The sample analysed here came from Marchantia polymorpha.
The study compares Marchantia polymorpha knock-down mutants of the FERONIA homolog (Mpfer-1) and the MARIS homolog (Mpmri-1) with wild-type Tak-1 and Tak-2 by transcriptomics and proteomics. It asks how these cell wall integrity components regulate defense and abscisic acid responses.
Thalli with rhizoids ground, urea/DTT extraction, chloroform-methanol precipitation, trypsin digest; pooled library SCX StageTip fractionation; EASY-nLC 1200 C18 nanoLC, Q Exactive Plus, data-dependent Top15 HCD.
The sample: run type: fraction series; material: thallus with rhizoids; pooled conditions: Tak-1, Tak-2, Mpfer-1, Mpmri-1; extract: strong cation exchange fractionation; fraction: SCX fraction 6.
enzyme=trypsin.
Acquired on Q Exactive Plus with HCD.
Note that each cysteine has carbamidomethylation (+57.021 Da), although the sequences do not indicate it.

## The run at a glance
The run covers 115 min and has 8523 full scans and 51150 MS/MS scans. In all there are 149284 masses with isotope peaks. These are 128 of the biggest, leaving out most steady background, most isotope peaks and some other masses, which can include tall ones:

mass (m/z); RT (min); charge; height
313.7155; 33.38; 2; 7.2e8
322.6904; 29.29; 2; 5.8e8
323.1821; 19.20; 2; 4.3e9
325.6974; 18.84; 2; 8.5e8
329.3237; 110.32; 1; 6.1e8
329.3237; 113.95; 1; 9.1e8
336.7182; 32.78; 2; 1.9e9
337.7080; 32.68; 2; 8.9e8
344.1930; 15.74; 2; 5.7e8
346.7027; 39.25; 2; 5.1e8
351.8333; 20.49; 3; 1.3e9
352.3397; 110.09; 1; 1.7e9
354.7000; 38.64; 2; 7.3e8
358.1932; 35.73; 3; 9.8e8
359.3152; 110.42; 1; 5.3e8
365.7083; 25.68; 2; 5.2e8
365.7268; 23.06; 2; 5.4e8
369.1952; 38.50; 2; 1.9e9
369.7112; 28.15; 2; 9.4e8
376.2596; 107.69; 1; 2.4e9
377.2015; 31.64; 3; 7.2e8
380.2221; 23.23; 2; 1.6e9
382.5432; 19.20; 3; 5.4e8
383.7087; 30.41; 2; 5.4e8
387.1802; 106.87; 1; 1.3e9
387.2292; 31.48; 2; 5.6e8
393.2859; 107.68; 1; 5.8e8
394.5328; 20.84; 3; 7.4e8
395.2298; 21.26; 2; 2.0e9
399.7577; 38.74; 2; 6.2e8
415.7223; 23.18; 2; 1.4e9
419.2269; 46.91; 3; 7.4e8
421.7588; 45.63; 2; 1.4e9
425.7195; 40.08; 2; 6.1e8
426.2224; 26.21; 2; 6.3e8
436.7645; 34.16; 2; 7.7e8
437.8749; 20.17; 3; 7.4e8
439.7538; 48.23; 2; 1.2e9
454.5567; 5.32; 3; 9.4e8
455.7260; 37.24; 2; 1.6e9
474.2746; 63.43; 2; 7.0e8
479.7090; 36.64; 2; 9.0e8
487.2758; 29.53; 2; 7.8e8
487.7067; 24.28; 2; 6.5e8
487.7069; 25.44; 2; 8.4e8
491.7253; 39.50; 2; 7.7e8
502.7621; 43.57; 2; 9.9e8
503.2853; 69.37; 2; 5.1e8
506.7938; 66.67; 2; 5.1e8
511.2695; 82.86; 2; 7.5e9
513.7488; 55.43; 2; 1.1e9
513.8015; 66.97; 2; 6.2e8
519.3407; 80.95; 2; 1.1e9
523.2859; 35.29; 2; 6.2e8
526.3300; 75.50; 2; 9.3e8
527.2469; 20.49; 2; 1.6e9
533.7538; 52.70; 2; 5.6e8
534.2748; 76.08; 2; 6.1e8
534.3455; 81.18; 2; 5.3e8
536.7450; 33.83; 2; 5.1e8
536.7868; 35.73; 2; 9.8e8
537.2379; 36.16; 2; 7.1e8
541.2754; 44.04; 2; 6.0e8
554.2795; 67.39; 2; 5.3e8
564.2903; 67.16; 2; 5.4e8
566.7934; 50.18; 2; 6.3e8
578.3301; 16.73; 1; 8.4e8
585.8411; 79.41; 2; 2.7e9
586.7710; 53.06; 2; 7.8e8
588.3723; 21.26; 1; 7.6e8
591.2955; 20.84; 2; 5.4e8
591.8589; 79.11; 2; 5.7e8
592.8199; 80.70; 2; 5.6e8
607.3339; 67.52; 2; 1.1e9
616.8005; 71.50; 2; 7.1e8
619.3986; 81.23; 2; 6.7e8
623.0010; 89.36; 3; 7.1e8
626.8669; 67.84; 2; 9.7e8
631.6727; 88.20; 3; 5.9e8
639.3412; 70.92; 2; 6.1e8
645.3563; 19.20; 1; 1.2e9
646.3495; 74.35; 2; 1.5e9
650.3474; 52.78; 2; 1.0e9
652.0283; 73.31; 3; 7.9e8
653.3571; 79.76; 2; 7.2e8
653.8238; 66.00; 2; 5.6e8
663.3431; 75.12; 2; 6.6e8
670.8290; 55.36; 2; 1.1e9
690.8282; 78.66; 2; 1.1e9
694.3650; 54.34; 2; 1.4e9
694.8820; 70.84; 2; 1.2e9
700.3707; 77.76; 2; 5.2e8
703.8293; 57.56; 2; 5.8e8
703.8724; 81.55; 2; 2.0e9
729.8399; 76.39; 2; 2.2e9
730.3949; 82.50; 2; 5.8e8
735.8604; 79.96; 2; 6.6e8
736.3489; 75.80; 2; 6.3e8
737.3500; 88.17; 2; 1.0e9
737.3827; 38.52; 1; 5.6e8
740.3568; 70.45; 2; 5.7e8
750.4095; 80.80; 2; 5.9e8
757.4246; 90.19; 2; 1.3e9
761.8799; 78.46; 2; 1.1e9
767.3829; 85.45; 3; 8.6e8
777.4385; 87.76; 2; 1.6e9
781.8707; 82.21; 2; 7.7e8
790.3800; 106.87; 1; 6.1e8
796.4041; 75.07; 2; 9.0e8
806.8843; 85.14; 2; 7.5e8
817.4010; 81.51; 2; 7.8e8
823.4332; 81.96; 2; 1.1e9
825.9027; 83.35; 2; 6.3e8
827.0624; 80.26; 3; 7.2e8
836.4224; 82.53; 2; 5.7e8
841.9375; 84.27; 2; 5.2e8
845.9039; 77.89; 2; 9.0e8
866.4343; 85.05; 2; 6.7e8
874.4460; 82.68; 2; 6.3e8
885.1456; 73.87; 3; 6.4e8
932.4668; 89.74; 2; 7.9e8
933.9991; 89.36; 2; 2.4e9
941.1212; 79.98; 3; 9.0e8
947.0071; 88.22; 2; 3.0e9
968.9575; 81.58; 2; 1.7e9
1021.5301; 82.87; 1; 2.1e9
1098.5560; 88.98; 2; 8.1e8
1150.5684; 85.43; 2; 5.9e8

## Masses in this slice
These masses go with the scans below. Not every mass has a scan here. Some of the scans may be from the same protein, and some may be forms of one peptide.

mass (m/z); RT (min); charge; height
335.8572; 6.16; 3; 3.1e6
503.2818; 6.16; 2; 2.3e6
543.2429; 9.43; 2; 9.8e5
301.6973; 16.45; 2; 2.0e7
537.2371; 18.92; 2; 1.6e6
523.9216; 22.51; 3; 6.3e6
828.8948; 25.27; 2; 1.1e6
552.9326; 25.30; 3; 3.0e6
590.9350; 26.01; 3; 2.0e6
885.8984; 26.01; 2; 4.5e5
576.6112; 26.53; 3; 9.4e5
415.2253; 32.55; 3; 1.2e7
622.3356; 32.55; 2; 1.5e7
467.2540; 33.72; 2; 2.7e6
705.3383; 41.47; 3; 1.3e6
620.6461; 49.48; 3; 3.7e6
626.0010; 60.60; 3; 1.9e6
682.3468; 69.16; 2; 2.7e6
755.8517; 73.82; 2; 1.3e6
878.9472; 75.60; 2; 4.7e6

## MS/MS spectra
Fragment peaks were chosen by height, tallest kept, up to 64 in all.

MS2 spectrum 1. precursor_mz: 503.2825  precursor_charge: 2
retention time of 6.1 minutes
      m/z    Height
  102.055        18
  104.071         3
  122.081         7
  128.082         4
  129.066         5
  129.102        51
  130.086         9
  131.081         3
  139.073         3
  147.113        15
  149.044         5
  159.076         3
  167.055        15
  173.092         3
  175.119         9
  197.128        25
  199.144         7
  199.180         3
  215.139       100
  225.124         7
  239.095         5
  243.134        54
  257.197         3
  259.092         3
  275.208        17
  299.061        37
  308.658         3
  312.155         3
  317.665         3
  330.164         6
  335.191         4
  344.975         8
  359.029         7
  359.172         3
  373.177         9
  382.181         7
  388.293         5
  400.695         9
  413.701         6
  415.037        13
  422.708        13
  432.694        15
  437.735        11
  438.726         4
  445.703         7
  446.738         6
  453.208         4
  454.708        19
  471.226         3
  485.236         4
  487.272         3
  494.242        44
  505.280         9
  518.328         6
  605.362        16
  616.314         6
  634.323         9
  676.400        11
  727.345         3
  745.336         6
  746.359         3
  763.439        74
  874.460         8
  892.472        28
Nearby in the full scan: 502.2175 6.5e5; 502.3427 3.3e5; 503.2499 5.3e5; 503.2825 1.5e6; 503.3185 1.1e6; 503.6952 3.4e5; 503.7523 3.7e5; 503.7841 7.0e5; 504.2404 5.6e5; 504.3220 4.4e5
Rank 1: IESASGSVKK - 0.99
Protein: Sulfurtransferase (Mp_5g20970, A0AAF6BKK6)
Assignments:
mz,ion
102.055,E immonium
129.102,y1-H2O
130.086,y1-NH3
131.081,SA-CO internal
147.113,y1
159.076,SA internal
215.139,a2
225.124,b2-H2O
243.134,b2
257.197,y2-H2O
275.208,y2
312.155,b3-H2O
330.164,b3
437.735,y9-H2O 2+
446.738,y9 2+
518.328,y5
605.362,y6
676.400,y7
763.439,y8
874.460,y9-H2O
892.472,y9

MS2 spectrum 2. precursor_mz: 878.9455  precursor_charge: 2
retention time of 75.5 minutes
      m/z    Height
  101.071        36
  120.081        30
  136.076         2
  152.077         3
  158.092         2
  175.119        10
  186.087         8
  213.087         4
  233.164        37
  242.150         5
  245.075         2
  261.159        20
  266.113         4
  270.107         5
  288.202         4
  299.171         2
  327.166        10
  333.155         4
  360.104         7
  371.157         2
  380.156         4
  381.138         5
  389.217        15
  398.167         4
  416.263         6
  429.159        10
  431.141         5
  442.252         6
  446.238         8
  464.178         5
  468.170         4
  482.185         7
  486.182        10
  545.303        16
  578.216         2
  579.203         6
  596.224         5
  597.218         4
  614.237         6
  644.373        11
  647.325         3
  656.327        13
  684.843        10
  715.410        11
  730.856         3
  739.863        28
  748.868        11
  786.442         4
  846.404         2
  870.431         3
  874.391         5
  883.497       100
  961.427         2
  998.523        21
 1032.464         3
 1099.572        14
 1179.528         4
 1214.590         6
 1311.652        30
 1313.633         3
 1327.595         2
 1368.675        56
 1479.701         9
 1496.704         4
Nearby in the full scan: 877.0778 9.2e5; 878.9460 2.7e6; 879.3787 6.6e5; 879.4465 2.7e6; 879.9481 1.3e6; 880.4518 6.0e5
Rank 1: FLQGPDTDPAAVEQIR - 0.99
Protein: LOV domain-containing protein (AXG93_3242s1110, A0A176WHC9)
Assignments:
mz,ion
101.071,Q immonium
120.081,F immonium
158.092,y1-NH3
175.119,y1
186.087,QG internal
213.087,PD internal
233.164,a2
242.150,LQ internal
261.159,b2
270.107,GPD internal
288.202,y2
299.171,LQG internal
371.157,GPDT internal
389.217,b3
398.167,QGPD internal
416.263,y3
429.159,PDTD internal
442.252,y8 2+
446.238,b4
545.303,y4
644.373,y5
647.325,y12-H2O 2+
656.327,y12 2+
684.843,y13 2+
715.410,y6
739.863,y14-H2O 2+
748.868,y14 2+
786.442,y7
870.431,p-NH3 2+
874.391,b8
883.497,y8
998.523,y9
1099.572,y10
1214.590,y11
1311.652,y12
1368.675,y13
1479.701,y14-NH3

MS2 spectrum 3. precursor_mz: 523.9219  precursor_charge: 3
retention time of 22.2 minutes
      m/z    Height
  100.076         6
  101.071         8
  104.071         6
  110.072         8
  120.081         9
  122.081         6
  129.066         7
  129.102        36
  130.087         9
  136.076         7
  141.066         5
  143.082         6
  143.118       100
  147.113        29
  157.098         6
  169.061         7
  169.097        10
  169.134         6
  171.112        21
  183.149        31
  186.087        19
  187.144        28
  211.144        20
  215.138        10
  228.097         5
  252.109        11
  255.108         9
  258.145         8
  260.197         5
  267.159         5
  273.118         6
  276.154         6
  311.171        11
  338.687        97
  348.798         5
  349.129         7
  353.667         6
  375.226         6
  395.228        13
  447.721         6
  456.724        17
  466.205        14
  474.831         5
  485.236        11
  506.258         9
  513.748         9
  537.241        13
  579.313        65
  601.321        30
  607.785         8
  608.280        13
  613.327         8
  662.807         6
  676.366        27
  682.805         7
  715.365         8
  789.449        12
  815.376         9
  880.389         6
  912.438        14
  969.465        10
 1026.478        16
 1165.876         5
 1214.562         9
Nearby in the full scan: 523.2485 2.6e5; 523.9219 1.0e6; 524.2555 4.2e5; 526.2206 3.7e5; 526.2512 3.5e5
Rank 1: AVGQSTGGPDSSEHLK - 0.99
Protein: Sulfurtransferase (Mp_5g20970, A0AAF6BKK6)
Assignments:
mz,ion
101.071,Q immonium
110.072,H immonium
129.102,y1-H2O
130.087,y1-NH3
143.118,a2
147.113,y1
171.112,b2
255.108,GQS-H2O internal
260.197,y2
273.118,GQS internal
447.721,y8-H2O 2+
456.724,y8 2+
485.236,y9 2+
513.748,y10 2+
607.785,y12 2+
613.327,y5
662.807,y13-H2O 2+
815.376,y7
912.438,y8
969.465,y9
1026.478,y10
1214.562,y12

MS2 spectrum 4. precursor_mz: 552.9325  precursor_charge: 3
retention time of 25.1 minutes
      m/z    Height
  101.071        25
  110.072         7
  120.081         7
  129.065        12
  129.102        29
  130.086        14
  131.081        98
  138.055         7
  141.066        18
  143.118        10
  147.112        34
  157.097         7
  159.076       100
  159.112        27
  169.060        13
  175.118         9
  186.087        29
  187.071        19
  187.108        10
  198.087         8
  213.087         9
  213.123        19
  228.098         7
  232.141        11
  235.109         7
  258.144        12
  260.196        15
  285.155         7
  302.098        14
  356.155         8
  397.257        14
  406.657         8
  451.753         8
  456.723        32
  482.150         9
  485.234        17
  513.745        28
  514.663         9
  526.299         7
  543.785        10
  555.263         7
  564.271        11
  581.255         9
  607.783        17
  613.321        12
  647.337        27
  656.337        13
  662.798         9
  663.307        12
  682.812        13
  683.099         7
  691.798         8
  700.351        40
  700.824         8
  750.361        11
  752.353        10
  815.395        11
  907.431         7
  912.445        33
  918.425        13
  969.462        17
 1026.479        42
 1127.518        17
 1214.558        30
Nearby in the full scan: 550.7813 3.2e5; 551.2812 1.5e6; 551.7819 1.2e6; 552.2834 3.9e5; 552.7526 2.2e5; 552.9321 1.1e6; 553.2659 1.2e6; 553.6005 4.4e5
Relative to scan 3, the neutral mass is about 87.03 Da heavier. Recurring here: that scan's y8, y8 2+, y9, y9 2+, y10, y10 2+, y12 and y12 2+. Shifted by that mass: that scan's b2 to 258.144 (b3 here).
Rank 1: SAVGQSTGGPDSSEHLK - 0.99
Protein: Sulfurtransferase (Mp_5g20970, A0AAF6BKK6)
Assignments:
mz,ion
101.071,Q immonium
110.072,H immonium
129.102,y1-H2O
130.086,y1-NH3
131.081,a2
141.066,b2-H2O
147.112,y1
157.097,VG internal
159.076,b2
186.087,GQ internal
213.087,PD internal
258.144,b3
260.196,y2
285.155,VGQ internal
397.257,y3
456.723,y8 2+
485.234,y9 2+
513.745,y10 2+
526.299,y4
555.263,y11-H2O 2+
564.271,y11 2+
607.783,y12 2+
613.321,y5
662.798,y13-H2O 2+
663.307,y13-NH3 2+
700.351,y6
815.395,y7
912.445,y8
969.462,y9
1026.479,y10
1127.518,y11
1214.558,y12

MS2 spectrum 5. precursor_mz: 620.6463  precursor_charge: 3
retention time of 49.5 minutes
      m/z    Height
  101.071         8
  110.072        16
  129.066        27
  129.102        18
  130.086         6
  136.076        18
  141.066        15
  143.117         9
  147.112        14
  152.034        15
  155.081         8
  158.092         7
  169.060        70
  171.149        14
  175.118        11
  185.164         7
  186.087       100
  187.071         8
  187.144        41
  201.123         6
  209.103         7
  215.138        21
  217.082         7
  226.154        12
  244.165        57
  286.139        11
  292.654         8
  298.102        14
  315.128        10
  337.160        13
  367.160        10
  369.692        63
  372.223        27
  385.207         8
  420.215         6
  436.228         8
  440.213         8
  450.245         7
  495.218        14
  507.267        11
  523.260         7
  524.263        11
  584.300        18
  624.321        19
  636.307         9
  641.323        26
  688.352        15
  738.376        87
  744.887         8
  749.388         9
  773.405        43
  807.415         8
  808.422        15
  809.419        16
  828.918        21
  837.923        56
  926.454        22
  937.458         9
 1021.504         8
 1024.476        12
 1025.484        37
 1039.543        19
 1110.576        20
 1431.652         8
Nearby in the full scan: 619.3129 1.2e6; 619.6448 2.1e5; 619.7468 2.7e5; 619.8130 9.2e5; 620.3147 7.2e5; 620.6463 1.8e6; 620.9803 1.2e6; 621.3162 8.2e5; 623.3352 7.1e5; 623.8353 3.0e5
Rank 1: GQEGLGAHALSTPGPDGAPK - 0.99
Protein: Exportin-4 (Mp_6g21410, A0AAF6BUI1)
Assignments:
mz,ion
101.071,Q immonium
110.072,H immonium
129.066,GA internal
129.102,y1-H2O
130.086,y1-NH3
147.112,y1
155.081,PG internal
158.092,a2
169.060,b2-NH3
186.087,b2
187.071,EG internal
201.123,LS internal
209.103,AH internal
226.154,y2-H2O
244.165,y2
286.139,STP internal
292.654,y6 2+
298.102,b3-NH3
315.128,b3
337.160,GAHA internal
367.160,PGPD internal
369.692,y8 2+
372.223,y4
420.215,y9 2+
495.218,PGPDGA internal
584.300,y6
624.321,y13 2+
641.323,y7
688.352,y15 2+
738.376,y8
744.887,y16 2+
773.405,y17 2+
828.918,y18-H2O 2+
837.923,y18 2+
926.454,y10
1021.504,b11
1039.543,y11
1110.576,y12

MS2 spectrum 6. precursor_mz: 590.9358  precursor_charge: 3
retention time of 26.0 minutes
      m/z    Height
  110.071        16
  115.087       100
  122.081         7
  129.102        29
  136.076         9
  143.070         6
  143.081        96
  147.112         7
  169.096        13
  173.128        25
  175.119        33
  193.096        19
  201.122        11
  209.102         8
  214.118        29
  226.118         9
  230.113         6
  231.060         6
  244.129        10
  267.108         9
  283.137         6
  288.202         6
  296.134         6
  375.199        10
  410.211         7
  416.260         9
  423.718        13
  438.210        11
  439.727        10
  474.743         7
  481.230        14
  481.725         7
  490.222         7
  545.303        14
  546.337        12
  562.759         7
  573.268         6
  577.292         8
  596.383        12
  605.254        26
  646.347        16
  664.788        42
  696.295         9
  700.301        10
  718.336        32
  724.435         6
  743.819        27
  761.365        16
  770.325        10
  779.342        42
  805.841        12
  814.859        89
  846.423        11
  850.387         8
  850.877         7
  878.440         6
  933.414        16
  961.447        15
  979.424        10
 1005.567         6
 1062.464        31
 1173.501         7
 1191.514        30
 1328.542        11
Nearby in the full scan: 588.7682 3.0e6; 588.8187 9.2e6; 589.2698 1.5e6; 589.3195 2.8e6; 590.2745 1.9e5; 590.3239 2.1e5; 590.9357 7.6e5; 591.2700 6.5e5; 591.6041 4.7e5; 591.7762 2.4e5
Rank 1: AAAASAHEEGDDTEQLR - 0.99
Protein: Exportin-4 (Mp_6g21410, A0AAF6BUI1)
Assignments:
mz,ion
110.071,H immonium
115.087,a2
143.081,b2
175.119,y1
209.102,AH internal
214.118,b3
230.113,AAS internal
231.060,DD internal
267.108,HE internal
288.202,y2
296.134,SAH internal
416.260,y3
545.303,y4
646.347,y5
664.788,y11 2+
700.301,y12 2+
743.819,y13 2+
761.365,y6
770.325,y14-H2O 2+
779.342,y14 2+
805.841,y15-H2O 2+
814.859,y15 2+
850.387,y16 2+
933.414,y8
1062.464,y9
1173.501,y10-H2O
1191.514,y10

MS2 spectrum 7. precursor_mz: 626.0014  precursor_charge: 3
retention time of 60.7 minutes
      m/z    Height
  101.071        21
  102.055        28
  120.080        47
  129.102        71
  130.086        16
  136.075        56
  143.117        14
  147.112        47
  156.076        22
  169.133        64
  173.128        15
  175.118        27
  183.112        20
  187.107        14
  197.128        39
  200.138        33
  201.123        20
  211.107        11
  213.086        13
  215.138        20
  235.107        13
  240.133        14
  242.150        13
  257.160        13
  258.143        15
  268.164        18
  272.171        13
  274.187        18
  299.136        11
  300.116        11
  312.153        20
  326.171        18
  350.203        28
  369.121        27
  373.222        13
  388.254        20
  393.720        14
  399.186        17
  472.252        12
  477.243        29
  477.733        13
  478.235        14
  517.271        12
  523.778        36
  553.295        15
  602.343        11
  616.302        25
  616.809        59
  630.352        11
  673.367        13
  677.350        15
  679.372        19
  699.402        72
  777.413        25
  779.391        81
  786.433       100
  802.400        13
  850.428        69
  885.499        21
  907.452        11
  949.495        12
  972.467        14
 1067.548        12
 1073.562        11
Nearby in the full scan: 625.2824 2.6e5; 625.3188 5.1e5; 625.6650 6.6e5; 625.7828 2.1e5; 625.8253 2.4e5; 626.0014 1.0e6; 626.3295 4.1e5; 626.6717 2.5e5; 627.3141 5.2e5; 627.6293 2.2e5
Rank 1: AKNYPVESTVSPDVLQK selected as M+1 - 0.99
Protein: Sulfurtransferase (Mp_5g20970, A0AAF6BKK6)
Assignments:
mz,ion
101.071,Q immonium
102.055,E immonium
129.102,y1-H2O
130.086,y1-NH3
136.075,Y immonium
147.112,y1
183.112,b2-NH3
200.138,b2
257.160,y2-H2O
258.143,y2-NH3
300.116,SPD internal
312.153,PDV internal
326.171,PVE internal
350.203,y6 2+
388.254,y3
393.720,y7 2+
399.186,VSPD internal
477.243,b4
553.295,PDVLQ internal
602.343,y5
673.367,b6
699.402,y6
786.433,y7
802.400,b7
885.499,y8
972.467,b9-H2O

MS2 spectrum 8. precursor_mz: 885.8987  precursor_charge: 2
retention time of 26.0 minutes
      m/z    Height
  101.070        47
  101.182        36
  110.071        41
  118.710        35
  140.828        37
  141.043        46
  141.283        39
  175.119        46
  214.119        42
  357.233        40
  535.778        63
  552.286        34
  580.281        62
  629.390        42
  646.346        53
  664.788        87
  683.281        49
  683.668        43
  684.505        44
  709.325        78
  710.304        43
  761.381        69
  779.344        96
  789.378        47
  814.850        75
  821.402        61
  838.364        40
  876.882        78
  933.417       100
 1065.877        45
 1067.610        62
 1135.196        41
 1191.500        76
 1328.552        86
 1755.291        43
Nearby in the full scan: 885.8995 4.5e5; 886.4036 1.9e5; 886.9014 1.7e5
Same neutral mass as scan 6, at another charge and at about the same time. The peaks in common include that scan's y1, y5, y6, y8, y10, y11 2+, y14 2+ and y15 2+.
Rank 1: AAAASAHEEGDDTEQLR - 0.99
Protein: Exportin-4 (Mp_6g21410, A0AAF6BUI1)
Assignments:
mz,ion
101.070,Q immonium
110.071,H immonium
175.119,y1
214.119,b3
552.286,a7
580.281,b7
646.346,y5
664.788,y11 2+
709.325,b8
761.381,y6
779.344,y14 2+
814.850,y15 2+
838.364,b9
876.882,p-H2O 2+
933.417,y8
1191.500,y10
1328.552,y11

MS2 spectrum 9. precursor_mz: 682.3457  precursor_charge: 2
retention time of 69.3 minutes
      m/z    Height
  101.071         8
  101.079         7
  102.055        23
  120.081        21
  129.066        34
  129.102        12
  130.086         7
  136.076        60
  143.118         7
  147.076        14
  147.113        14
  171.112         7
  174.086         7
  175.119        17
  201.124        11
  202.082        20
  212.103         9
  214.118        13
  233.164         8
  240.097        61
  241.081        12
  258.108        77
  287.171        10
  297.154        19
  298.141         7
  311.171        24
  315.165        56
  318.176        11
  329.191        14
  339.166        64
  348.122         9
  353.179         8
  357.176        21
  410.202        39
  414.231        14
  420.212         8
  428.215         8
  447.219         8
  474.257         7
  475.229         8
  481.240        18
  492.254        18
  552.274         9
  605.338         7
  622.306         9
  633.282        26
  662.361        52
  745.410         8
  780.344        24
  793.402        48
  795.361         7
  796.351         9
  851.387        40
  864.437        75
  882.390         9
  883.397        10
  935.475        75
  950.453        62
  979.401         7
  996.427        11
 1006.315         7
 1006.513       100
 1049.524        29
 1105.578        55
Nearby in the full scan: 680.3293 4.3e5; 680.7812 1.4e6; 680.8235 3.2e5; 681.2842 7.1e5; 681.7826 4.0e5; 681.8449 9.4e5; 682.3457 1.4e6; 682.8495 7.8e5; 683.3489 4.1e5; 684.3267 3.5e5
Rank 1: NSLVVAFGEEGGGK - 0.99
Protein: Exportin-4 (Mp_6g21410, A0AAF6BUI1)
Assignments:
mz,ion
102.055,E immonium
120.081,F immonium
129.102,y1-H2O
130.086,y1-NH3
147.113,y1
174.086,a2
202.082,b2
287.171,a3
297.154,b3-H2O
298.141,b3-NH3
315.165,b3
318.176,y4
414.231,b4
447.219,y5
633.282,y7
780.344,y8
851.387,y9
950.453,y10
1049.524,y11
Another precursor seems to contribute: EQVAAAMGIYGPR, 2+, precursor 681.84. Ions: y1 175.119, b2 258.108, y3 329.191, b3 357.176, b4 428.215, y4 492.254, y5 605.338, y6 662.361, y7 793.402, y8 864.437, y9 935.475, y10 1006.513, y11 1105.578

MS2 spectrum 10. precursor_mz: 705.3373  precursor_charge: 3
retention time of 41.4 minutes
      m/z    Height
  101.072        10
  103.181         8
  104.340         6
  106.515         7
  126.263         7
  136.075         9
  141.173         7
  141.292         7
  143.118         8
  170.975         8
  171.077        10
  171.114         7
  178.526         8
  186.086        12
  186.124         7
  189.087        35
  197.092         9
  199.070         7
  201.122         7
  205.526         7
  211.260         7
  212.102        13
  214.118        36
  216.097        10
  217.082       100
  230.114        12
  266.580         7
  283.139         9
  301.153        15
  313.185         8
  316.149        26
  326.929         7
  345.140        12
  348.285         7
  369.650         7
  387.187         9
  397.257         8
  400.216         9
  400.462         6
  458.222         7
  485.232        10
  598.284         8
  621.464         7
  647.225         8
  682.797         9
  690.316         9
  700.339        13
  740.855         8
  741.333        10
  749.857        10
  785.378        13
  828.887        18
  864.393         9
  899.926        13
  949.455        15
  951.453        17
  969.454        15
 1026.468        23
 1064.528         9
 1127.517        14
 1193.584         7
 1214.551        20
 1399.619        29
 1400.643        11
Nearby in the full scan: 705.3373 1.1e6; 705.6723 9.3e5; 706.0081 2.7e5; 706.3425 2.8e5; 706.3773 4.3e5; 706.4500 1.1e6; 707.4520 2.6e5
Compared with scan 4, the neutral mass is about 457.21 Da heavier. Recurring here: that scan's y3, y9, y9 2+, y10, y11 and y12.
Rank 1: SEVAASAVGQSTGGPDSSEHLK - 0.99
Protein: Sulfurtransferase (Mp_5g20970, A0AAF6BKK6)
Assignments:
mz,ion
101.072,Q immonium
143.118,VA-CO internal
171.114,VA internal
186.086,GQ internal
189.087,a2
199.070,b2-H2O
212.102,GGP internal
216.097,QS internal
217.082,b2
230.114,AAS internal
316.149,b3
387.187,b4
397.257,y3
458.222,b5
485.232,y9 2+
598.284,b7-H2O
700.339,y14 2+
740.855,y15-H2O 2+
741.333,y15-NH3 2+
749.857,y15 2+
785.378,y16 2+
828.887,y17 2+
864.393,y18 2+
899.926,y19 2+
949.455,y20 2+
951.453,y9-H2O
969.454,y9
1026.468,y10
1127.517,y11
1214.551,y12
1399.619,y14

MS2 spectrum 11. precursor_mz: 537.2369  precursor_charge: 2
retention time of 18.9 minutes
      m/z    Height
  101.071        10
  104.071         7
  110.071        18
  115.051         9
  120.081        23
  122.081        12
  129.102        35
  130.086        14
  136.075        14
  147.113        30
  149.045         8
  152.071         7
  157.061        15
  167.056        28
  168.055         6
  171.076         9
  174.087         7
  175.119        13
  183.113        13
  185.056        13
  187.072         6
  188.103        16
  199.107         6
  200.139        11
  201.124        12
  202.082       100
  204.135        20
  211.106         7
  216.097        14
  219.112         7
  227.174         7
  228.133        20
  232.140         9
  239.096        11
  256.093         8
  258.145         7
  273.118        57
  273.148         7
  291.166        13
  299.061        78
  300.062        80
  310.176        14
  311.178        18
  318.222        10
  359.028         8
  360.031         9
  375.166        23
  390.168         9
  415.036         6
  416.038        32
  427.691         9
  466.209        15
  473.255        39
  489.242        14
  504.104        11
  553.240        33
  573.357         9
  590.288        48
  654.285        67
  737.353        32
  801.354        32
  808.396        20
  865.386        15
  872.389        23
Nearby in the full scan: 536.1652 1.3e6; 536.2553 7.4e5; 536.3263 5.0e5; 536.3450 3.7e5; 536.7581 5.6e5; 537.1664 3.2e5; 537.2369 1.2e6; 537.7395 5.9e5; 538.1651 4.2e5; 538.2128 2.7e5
Rank 1: SNAFTSSM[Oxidation]GR - 0.99
Protein: Exportin-4 (Mp_6g21410, A0AAF6BUI1)
Assignments:
mz,ion
120.081,F immonium
174.087,a2
175.119,y1
185.056,b2-NH3
202.082,b2
232.140,y2
256.093,b3-NH3
273.118,b3
427.691,y8-H2O 2+
466.209,y4
489.242,y5-CH4SO
553.240,y5
590.288,y6-CH4SO
654.285,y6
737.353,y7-CH4SO
801.354,y7
808.396,y8-CH4SO
872.389,y8

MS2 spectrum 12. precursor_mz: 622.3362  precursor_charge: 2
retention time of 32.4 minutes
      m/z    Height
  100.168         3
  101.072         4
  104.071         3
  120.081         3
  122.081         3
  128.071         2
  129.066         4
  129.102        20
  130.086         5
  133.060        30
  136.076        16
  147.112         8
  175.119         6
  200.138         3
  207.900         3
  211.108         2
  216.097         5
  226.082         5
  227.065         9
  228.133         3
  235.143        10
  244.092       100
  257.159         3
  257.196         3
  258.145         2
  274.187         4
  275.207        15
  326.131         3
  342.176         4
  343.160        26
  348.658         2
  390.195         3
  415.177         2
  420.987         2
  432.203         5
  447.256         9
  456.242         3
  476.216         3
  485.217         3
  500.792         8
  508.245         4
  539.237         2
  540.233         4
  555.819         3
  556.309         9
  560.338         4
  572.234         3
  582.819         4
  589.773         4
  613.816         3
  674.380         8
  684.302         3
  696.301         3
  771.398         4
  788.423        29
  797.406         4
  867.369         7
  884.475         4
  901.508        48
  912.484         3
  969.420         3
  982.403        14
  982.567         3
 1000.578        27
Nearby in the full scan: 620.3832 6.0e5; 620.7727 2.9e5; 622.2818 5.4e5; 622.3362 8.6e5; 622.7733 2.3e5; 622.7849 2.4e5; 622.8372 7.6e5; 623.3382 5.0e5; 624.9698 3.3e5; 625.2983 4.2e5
Rank 1: DQVLNNIGDKK - 0.99
Protein: Sulfurtransferase (Mp_5g20970, A0AAF6BKK6)
Assignments:
mz,ion
101.072,Q immonium
129.102,y1-H2O
130.086,y1-NH3
147.112,y1
200.138,QV-CO internal
216.097,a2
226.082,b2-H2O
227.065,b2-NH3
228.133,QV internal
244.092,b2
257.196,y2-H2O
275.207,y2
326.131,b3-NH3
342.176,LNN internal
343.160,b3
447.256,y4
456.242,b4
500.792,y9 2+
555.819,y10-H2O 2+
556.309,y10-NH3 2+
560.338,y5
613.816,p-NH3 2+
674.380,y6
771.398,y7-NH3
788.423,y7
797.406,b7
884.475,y8-NH3
901.508,y8
982.567,y9-H2O
1000.578,y9

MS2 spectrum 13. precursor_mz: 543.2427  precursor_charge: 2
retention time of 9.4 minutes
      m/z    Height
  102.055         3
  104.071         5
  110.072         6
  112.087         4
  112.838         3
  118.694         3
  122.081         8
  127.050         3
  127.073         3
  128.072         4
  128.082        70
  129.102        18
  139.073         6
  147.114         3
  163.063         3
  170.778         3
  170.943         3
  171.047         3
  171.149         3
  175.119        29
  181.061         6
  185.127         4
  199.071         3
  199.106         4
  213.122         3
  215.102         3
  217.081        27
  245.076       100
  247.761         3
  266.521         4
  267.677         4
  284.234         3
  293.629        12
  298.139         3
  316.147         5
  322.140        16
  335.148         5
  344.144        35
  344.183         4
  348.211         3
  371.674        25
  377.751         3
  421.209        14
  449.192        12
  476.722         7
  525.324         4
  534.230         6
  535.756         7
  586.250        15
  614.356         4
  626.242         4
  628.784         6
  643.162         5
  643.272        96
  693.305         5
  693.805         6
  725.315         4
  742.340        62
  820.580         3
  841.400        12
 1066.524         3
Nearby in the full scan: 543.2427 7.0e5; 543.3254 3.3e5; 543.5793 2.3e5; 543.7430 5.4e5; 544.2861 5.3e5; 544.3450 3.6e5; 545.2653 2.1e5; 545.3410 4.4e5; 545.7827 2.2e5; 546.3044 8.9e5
Rank 1: DEVVGHNCR - 0.99
Protein: LOV domain-containing protein (AXG93_3242s1110, A0A176WHC9)
Assignments:
mz,ion
102.055,E immonium
110.072,H immonium
112.087,R-NH3 immonium
175.119,y1
217.081,a2
245.076,b2
293.629,y4 2+
316.147,a3
322.140,y5 2+
335.148,y2
344.144,b3
371.674,y6 2+
421.209,y7 2+
449.192,y3
476.722,y8-H2O 2+
586.250,y4
626.242,y5-NH3
643.272,y5
725.315,y6-NH3
742.340,y6
841.400,y7

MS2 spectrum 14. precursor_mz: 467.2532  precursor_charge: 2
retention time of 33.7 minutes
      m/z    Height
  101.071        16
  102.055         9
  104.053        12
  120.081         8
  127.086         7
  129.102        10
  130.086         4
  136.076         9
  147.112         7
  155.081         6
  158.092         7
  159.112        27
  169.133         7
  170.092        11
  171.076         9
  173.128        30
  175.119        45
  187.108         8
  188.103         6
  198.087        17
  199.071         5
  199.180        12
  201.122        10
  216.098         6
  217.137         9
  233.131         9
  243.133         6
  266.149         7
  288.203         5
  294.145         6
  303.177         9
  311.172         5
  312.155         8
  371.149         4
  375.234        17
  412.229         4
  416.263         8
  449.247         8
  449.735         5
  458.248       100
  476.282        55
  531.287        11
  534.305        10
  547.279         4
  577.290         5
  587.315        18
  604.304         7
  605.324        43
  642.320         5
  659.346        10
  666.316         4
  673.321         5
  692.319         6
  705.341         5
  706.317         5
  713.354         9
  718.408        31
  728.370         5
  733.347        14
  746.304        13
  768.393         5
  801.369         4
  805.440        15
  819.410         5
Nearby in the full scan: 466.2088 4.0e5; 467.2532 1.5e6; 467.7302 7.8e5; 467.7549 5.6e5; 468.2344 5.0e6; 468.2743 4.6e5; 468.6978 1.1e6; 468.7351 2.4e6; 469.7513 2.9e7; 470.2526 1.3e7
Rank 1: QSLETSIR - 0.99
Protein: Exportin-4 (Mp_6g21410, A0AAF6BUI1)
Assignments:
mz,ion
101.071,a1
102.055,E immonium
158.092,y1-NH3
173.128,SL-CO internal
175.119,y1
188.103,a2
198.087,b2-H2O
199.071,b2-NH3
201.122,SL internal
216.098,b2
243.133,LE internal
288.203,y2
311.172,b3-H2O
312.155,b3-NH3
375.234,y3
458.248,p-H2O 2+
476.282,y4
587.315,y5-H2O
605.324,y5
718.408,y6
805.440,y7

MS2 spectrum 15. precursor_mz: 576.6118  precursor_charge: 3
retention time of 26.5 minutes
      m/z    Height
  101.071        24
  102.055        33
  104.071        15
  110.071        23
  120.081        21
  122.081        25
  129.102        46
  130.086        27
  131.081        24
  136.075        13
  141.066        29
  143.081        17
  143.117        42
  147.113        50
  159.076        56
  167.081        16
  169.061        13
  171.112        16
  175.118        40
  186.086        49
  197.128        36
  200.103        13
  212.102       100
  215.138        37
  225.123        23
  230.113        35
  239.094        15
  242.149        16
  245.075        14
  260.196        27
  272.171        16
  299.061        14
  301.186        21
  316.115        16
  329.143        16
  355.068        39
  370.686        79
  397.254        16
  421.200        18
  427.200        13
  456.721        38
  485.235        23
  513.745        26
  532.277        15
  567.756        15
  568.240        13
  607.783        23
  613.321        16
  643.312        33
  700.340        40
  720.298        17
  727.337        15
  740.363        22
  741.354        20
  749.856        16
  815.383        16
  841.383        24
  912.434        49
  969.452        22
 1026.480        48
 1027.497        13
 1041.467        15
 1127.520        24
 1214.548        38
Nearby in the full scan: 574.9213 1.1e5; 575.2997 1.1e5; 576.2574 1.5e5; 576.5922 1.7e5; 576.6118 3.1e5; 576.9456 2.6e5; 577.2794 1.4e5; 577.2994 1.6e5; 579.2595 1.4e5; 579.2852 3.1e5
Compared with scan 4, this peptide measures about 71.04 Da heavier. Recurring here: scan 4's y8 2+, y9, y9 2+, y10, y10 2+, y11, y12 and y12 2+. Shifted by that mass: scan 4's b2 to 230.113 (b3 here).
Rank 1: ASAVGQSTGGPDSSEHLK - 0.99
Protein: Sulfurtransferase (Mp_5g20970, A0AAF6BKK6)
Assignments:
mz,ion
101.071,Q immonium
102.055,E immonium
110.071,H immonium
129.102,y1-H2O
130.086,y1-NH3
131.081,a2
141.066,b2-H2O
143.117,AV-CO internal
147.113,y1
159.076,b2
171.112,AV internal
186.086,GQ internal
212.102,b3-H2O
230.113,b3
260.196,y2
397.254,y3
456.721,y8 2+
485.235,y9 2+
513.745,y10 2+
607.783,y12 2+
613.321,y5
741.354,b9-H2O
749.856,y15 2+
815.383,y7
912.434,y8
969.452,y9
1026.480,y10
1127.520,y11
1214.548,y12

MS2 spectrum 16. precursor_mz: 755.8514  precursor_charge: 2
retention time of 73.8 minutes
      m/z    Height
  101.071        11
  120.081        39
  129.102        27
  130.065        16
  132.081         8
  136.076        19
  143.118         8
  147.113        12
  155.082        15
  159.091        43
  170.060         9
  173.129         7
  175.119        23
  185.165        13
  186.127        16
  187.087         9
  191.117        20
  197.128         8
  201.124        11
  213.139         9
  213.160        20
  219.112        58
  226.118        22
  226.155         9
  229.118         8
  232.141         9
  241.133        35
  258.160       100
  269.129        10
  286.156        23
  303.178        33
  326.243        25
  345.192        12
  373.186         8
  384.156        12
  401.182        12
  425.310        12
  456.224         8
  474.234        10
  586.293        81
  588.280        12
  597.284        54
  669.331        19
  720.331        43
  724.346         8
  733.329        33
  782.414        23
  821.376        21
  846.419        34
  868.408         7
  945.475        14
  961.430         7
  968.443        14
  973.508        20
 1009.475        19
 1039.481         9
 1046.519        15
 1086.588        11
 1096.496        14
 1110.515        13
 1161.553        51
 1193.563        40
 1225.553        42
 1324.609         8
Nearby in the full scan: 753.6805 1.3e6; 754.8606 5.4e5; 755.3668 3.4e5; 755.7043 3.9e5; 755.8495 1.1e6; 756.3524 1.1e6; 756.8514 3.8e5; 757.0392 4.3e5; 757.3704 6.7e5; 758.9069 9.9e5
Rank 1: WVDTYLM[Oxidation]PADAGR - 0.99
Protein: Exportin-4 (Mp_6g21410, A0AAF6BUI1)
Assignments:
mz,ion
136.076,Y immonium
159.091,W immonium
175.119,y1
232.141,y2
258.160,a2
286.156,b2
303.178,y3
373.186,a3
401.182,b3
586.293,y6
669.331,y7-CH4SO
733.329,y7
782.414,y8-CH4SO
846.419,y8
945.475,y9-CH4SO
1009.475,y9
1110.515,y10
1161.553,y11-CH4SO
1225.553,y11
1324.609,y12

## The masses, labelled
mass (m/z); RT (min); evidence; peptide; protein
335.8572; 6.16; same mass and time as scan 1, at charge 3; IESASGSVKK; Sulfurtransferase (A0AAF6BKK6)
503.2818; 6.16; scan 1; IESASGSVKK; Sulfurtransferase (A0AAF6BKK6)
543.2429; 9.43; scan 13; DEVVGHNCR; LOV domain-containing protein (A0A176WHC9)
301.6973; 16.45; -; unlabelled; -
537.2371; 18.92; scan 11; SNAFTSSM[Oxidation]GR; Exportin-4 (A0AAF6BUI1)
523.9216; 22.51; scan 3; AVGQSTGGPDSSEHLK; Sulfurtransferase (A0AAF6BKK6)
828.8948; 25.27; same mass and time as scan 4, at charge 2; SAVGQSTGGPDSSEHLK; Sulfurtransferase (A0AAF6BKK6)
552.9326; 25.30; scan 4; SAVGQSTGGPDSSEHLK; Sulfurtransferase (A0AAF6BKK6)
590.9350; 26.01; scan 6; AAAASAHEEGDDTEQLR; Exportin-4 (A0AAF6BUI1)
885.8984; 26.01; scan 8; AAAASAHEEGDDTEQLR; Exportin-4 (A0AAF6BUI1)
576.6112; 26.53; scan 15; ASAVGQSTGGPDSSEHLK; Sulfurtransferase (A0AAF6BKK6)
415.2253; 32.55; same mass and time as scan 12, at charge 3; DQVLNNIGDKK; Sulfurtransferase (A0AAF6BKK6)
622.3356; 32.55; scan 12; DQVLNNIGDKK; Sulfurtransferase (A0AAF6BKK6)
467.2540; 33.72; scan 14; QSLETSIR; Exportin-4 (A0AAF6BUI1)
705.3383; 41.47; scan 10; SEVAASAVGQSTGGPDSSEHLK; Sulfurtransferase (A0AAF6BKK6)
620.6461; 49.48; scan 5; GQEGLGAHALSTPGPDGAPK; Exportin-4 (A0AAF6BUI1)
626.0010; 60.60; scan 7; AKNYPVESTVSPDVLQK selected as M+1; Sulfurtransferase (A0AAF6BKK6)
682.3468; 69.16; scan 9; NSLVVAFGEEGGGK; Exportin-4 (A0AAF6BUI1)
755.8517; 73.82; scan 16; WVDTYLM[Oxidation]PADAGR; Exportin-4 (A0AAF6BUI1)
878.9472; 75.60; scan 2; FLQGPDTDPAAVEQIR; LOV domain-containing protein (A0A176WHC9)

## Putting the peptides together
- Scans 1, 3, 4, 7, 10, 12 and 15: 7 peptides of Sulfurtransferase (Mp_5g20970, A0AAF6BKK6). These scans cover residues 102-123, 247-273 and 298-308 of its 426 residues.
- Scans 2 and 13: 2 peptides of LOV domain-containing protein (AXG93_3242s1110, A0A176WHC9). These scans cover residues 68-76 and 315-330 of its 425 residues.
- Scans 5, 6, 8, 9, 11, 14 and 16: 6 peptides of Exportin-4 (Mp_6g21410, A0AAF6BUI1). These scans cover residues 269-278, 499-515, 625-632, 650-662, 690-703 and 1068-1087 of its 1193 residues.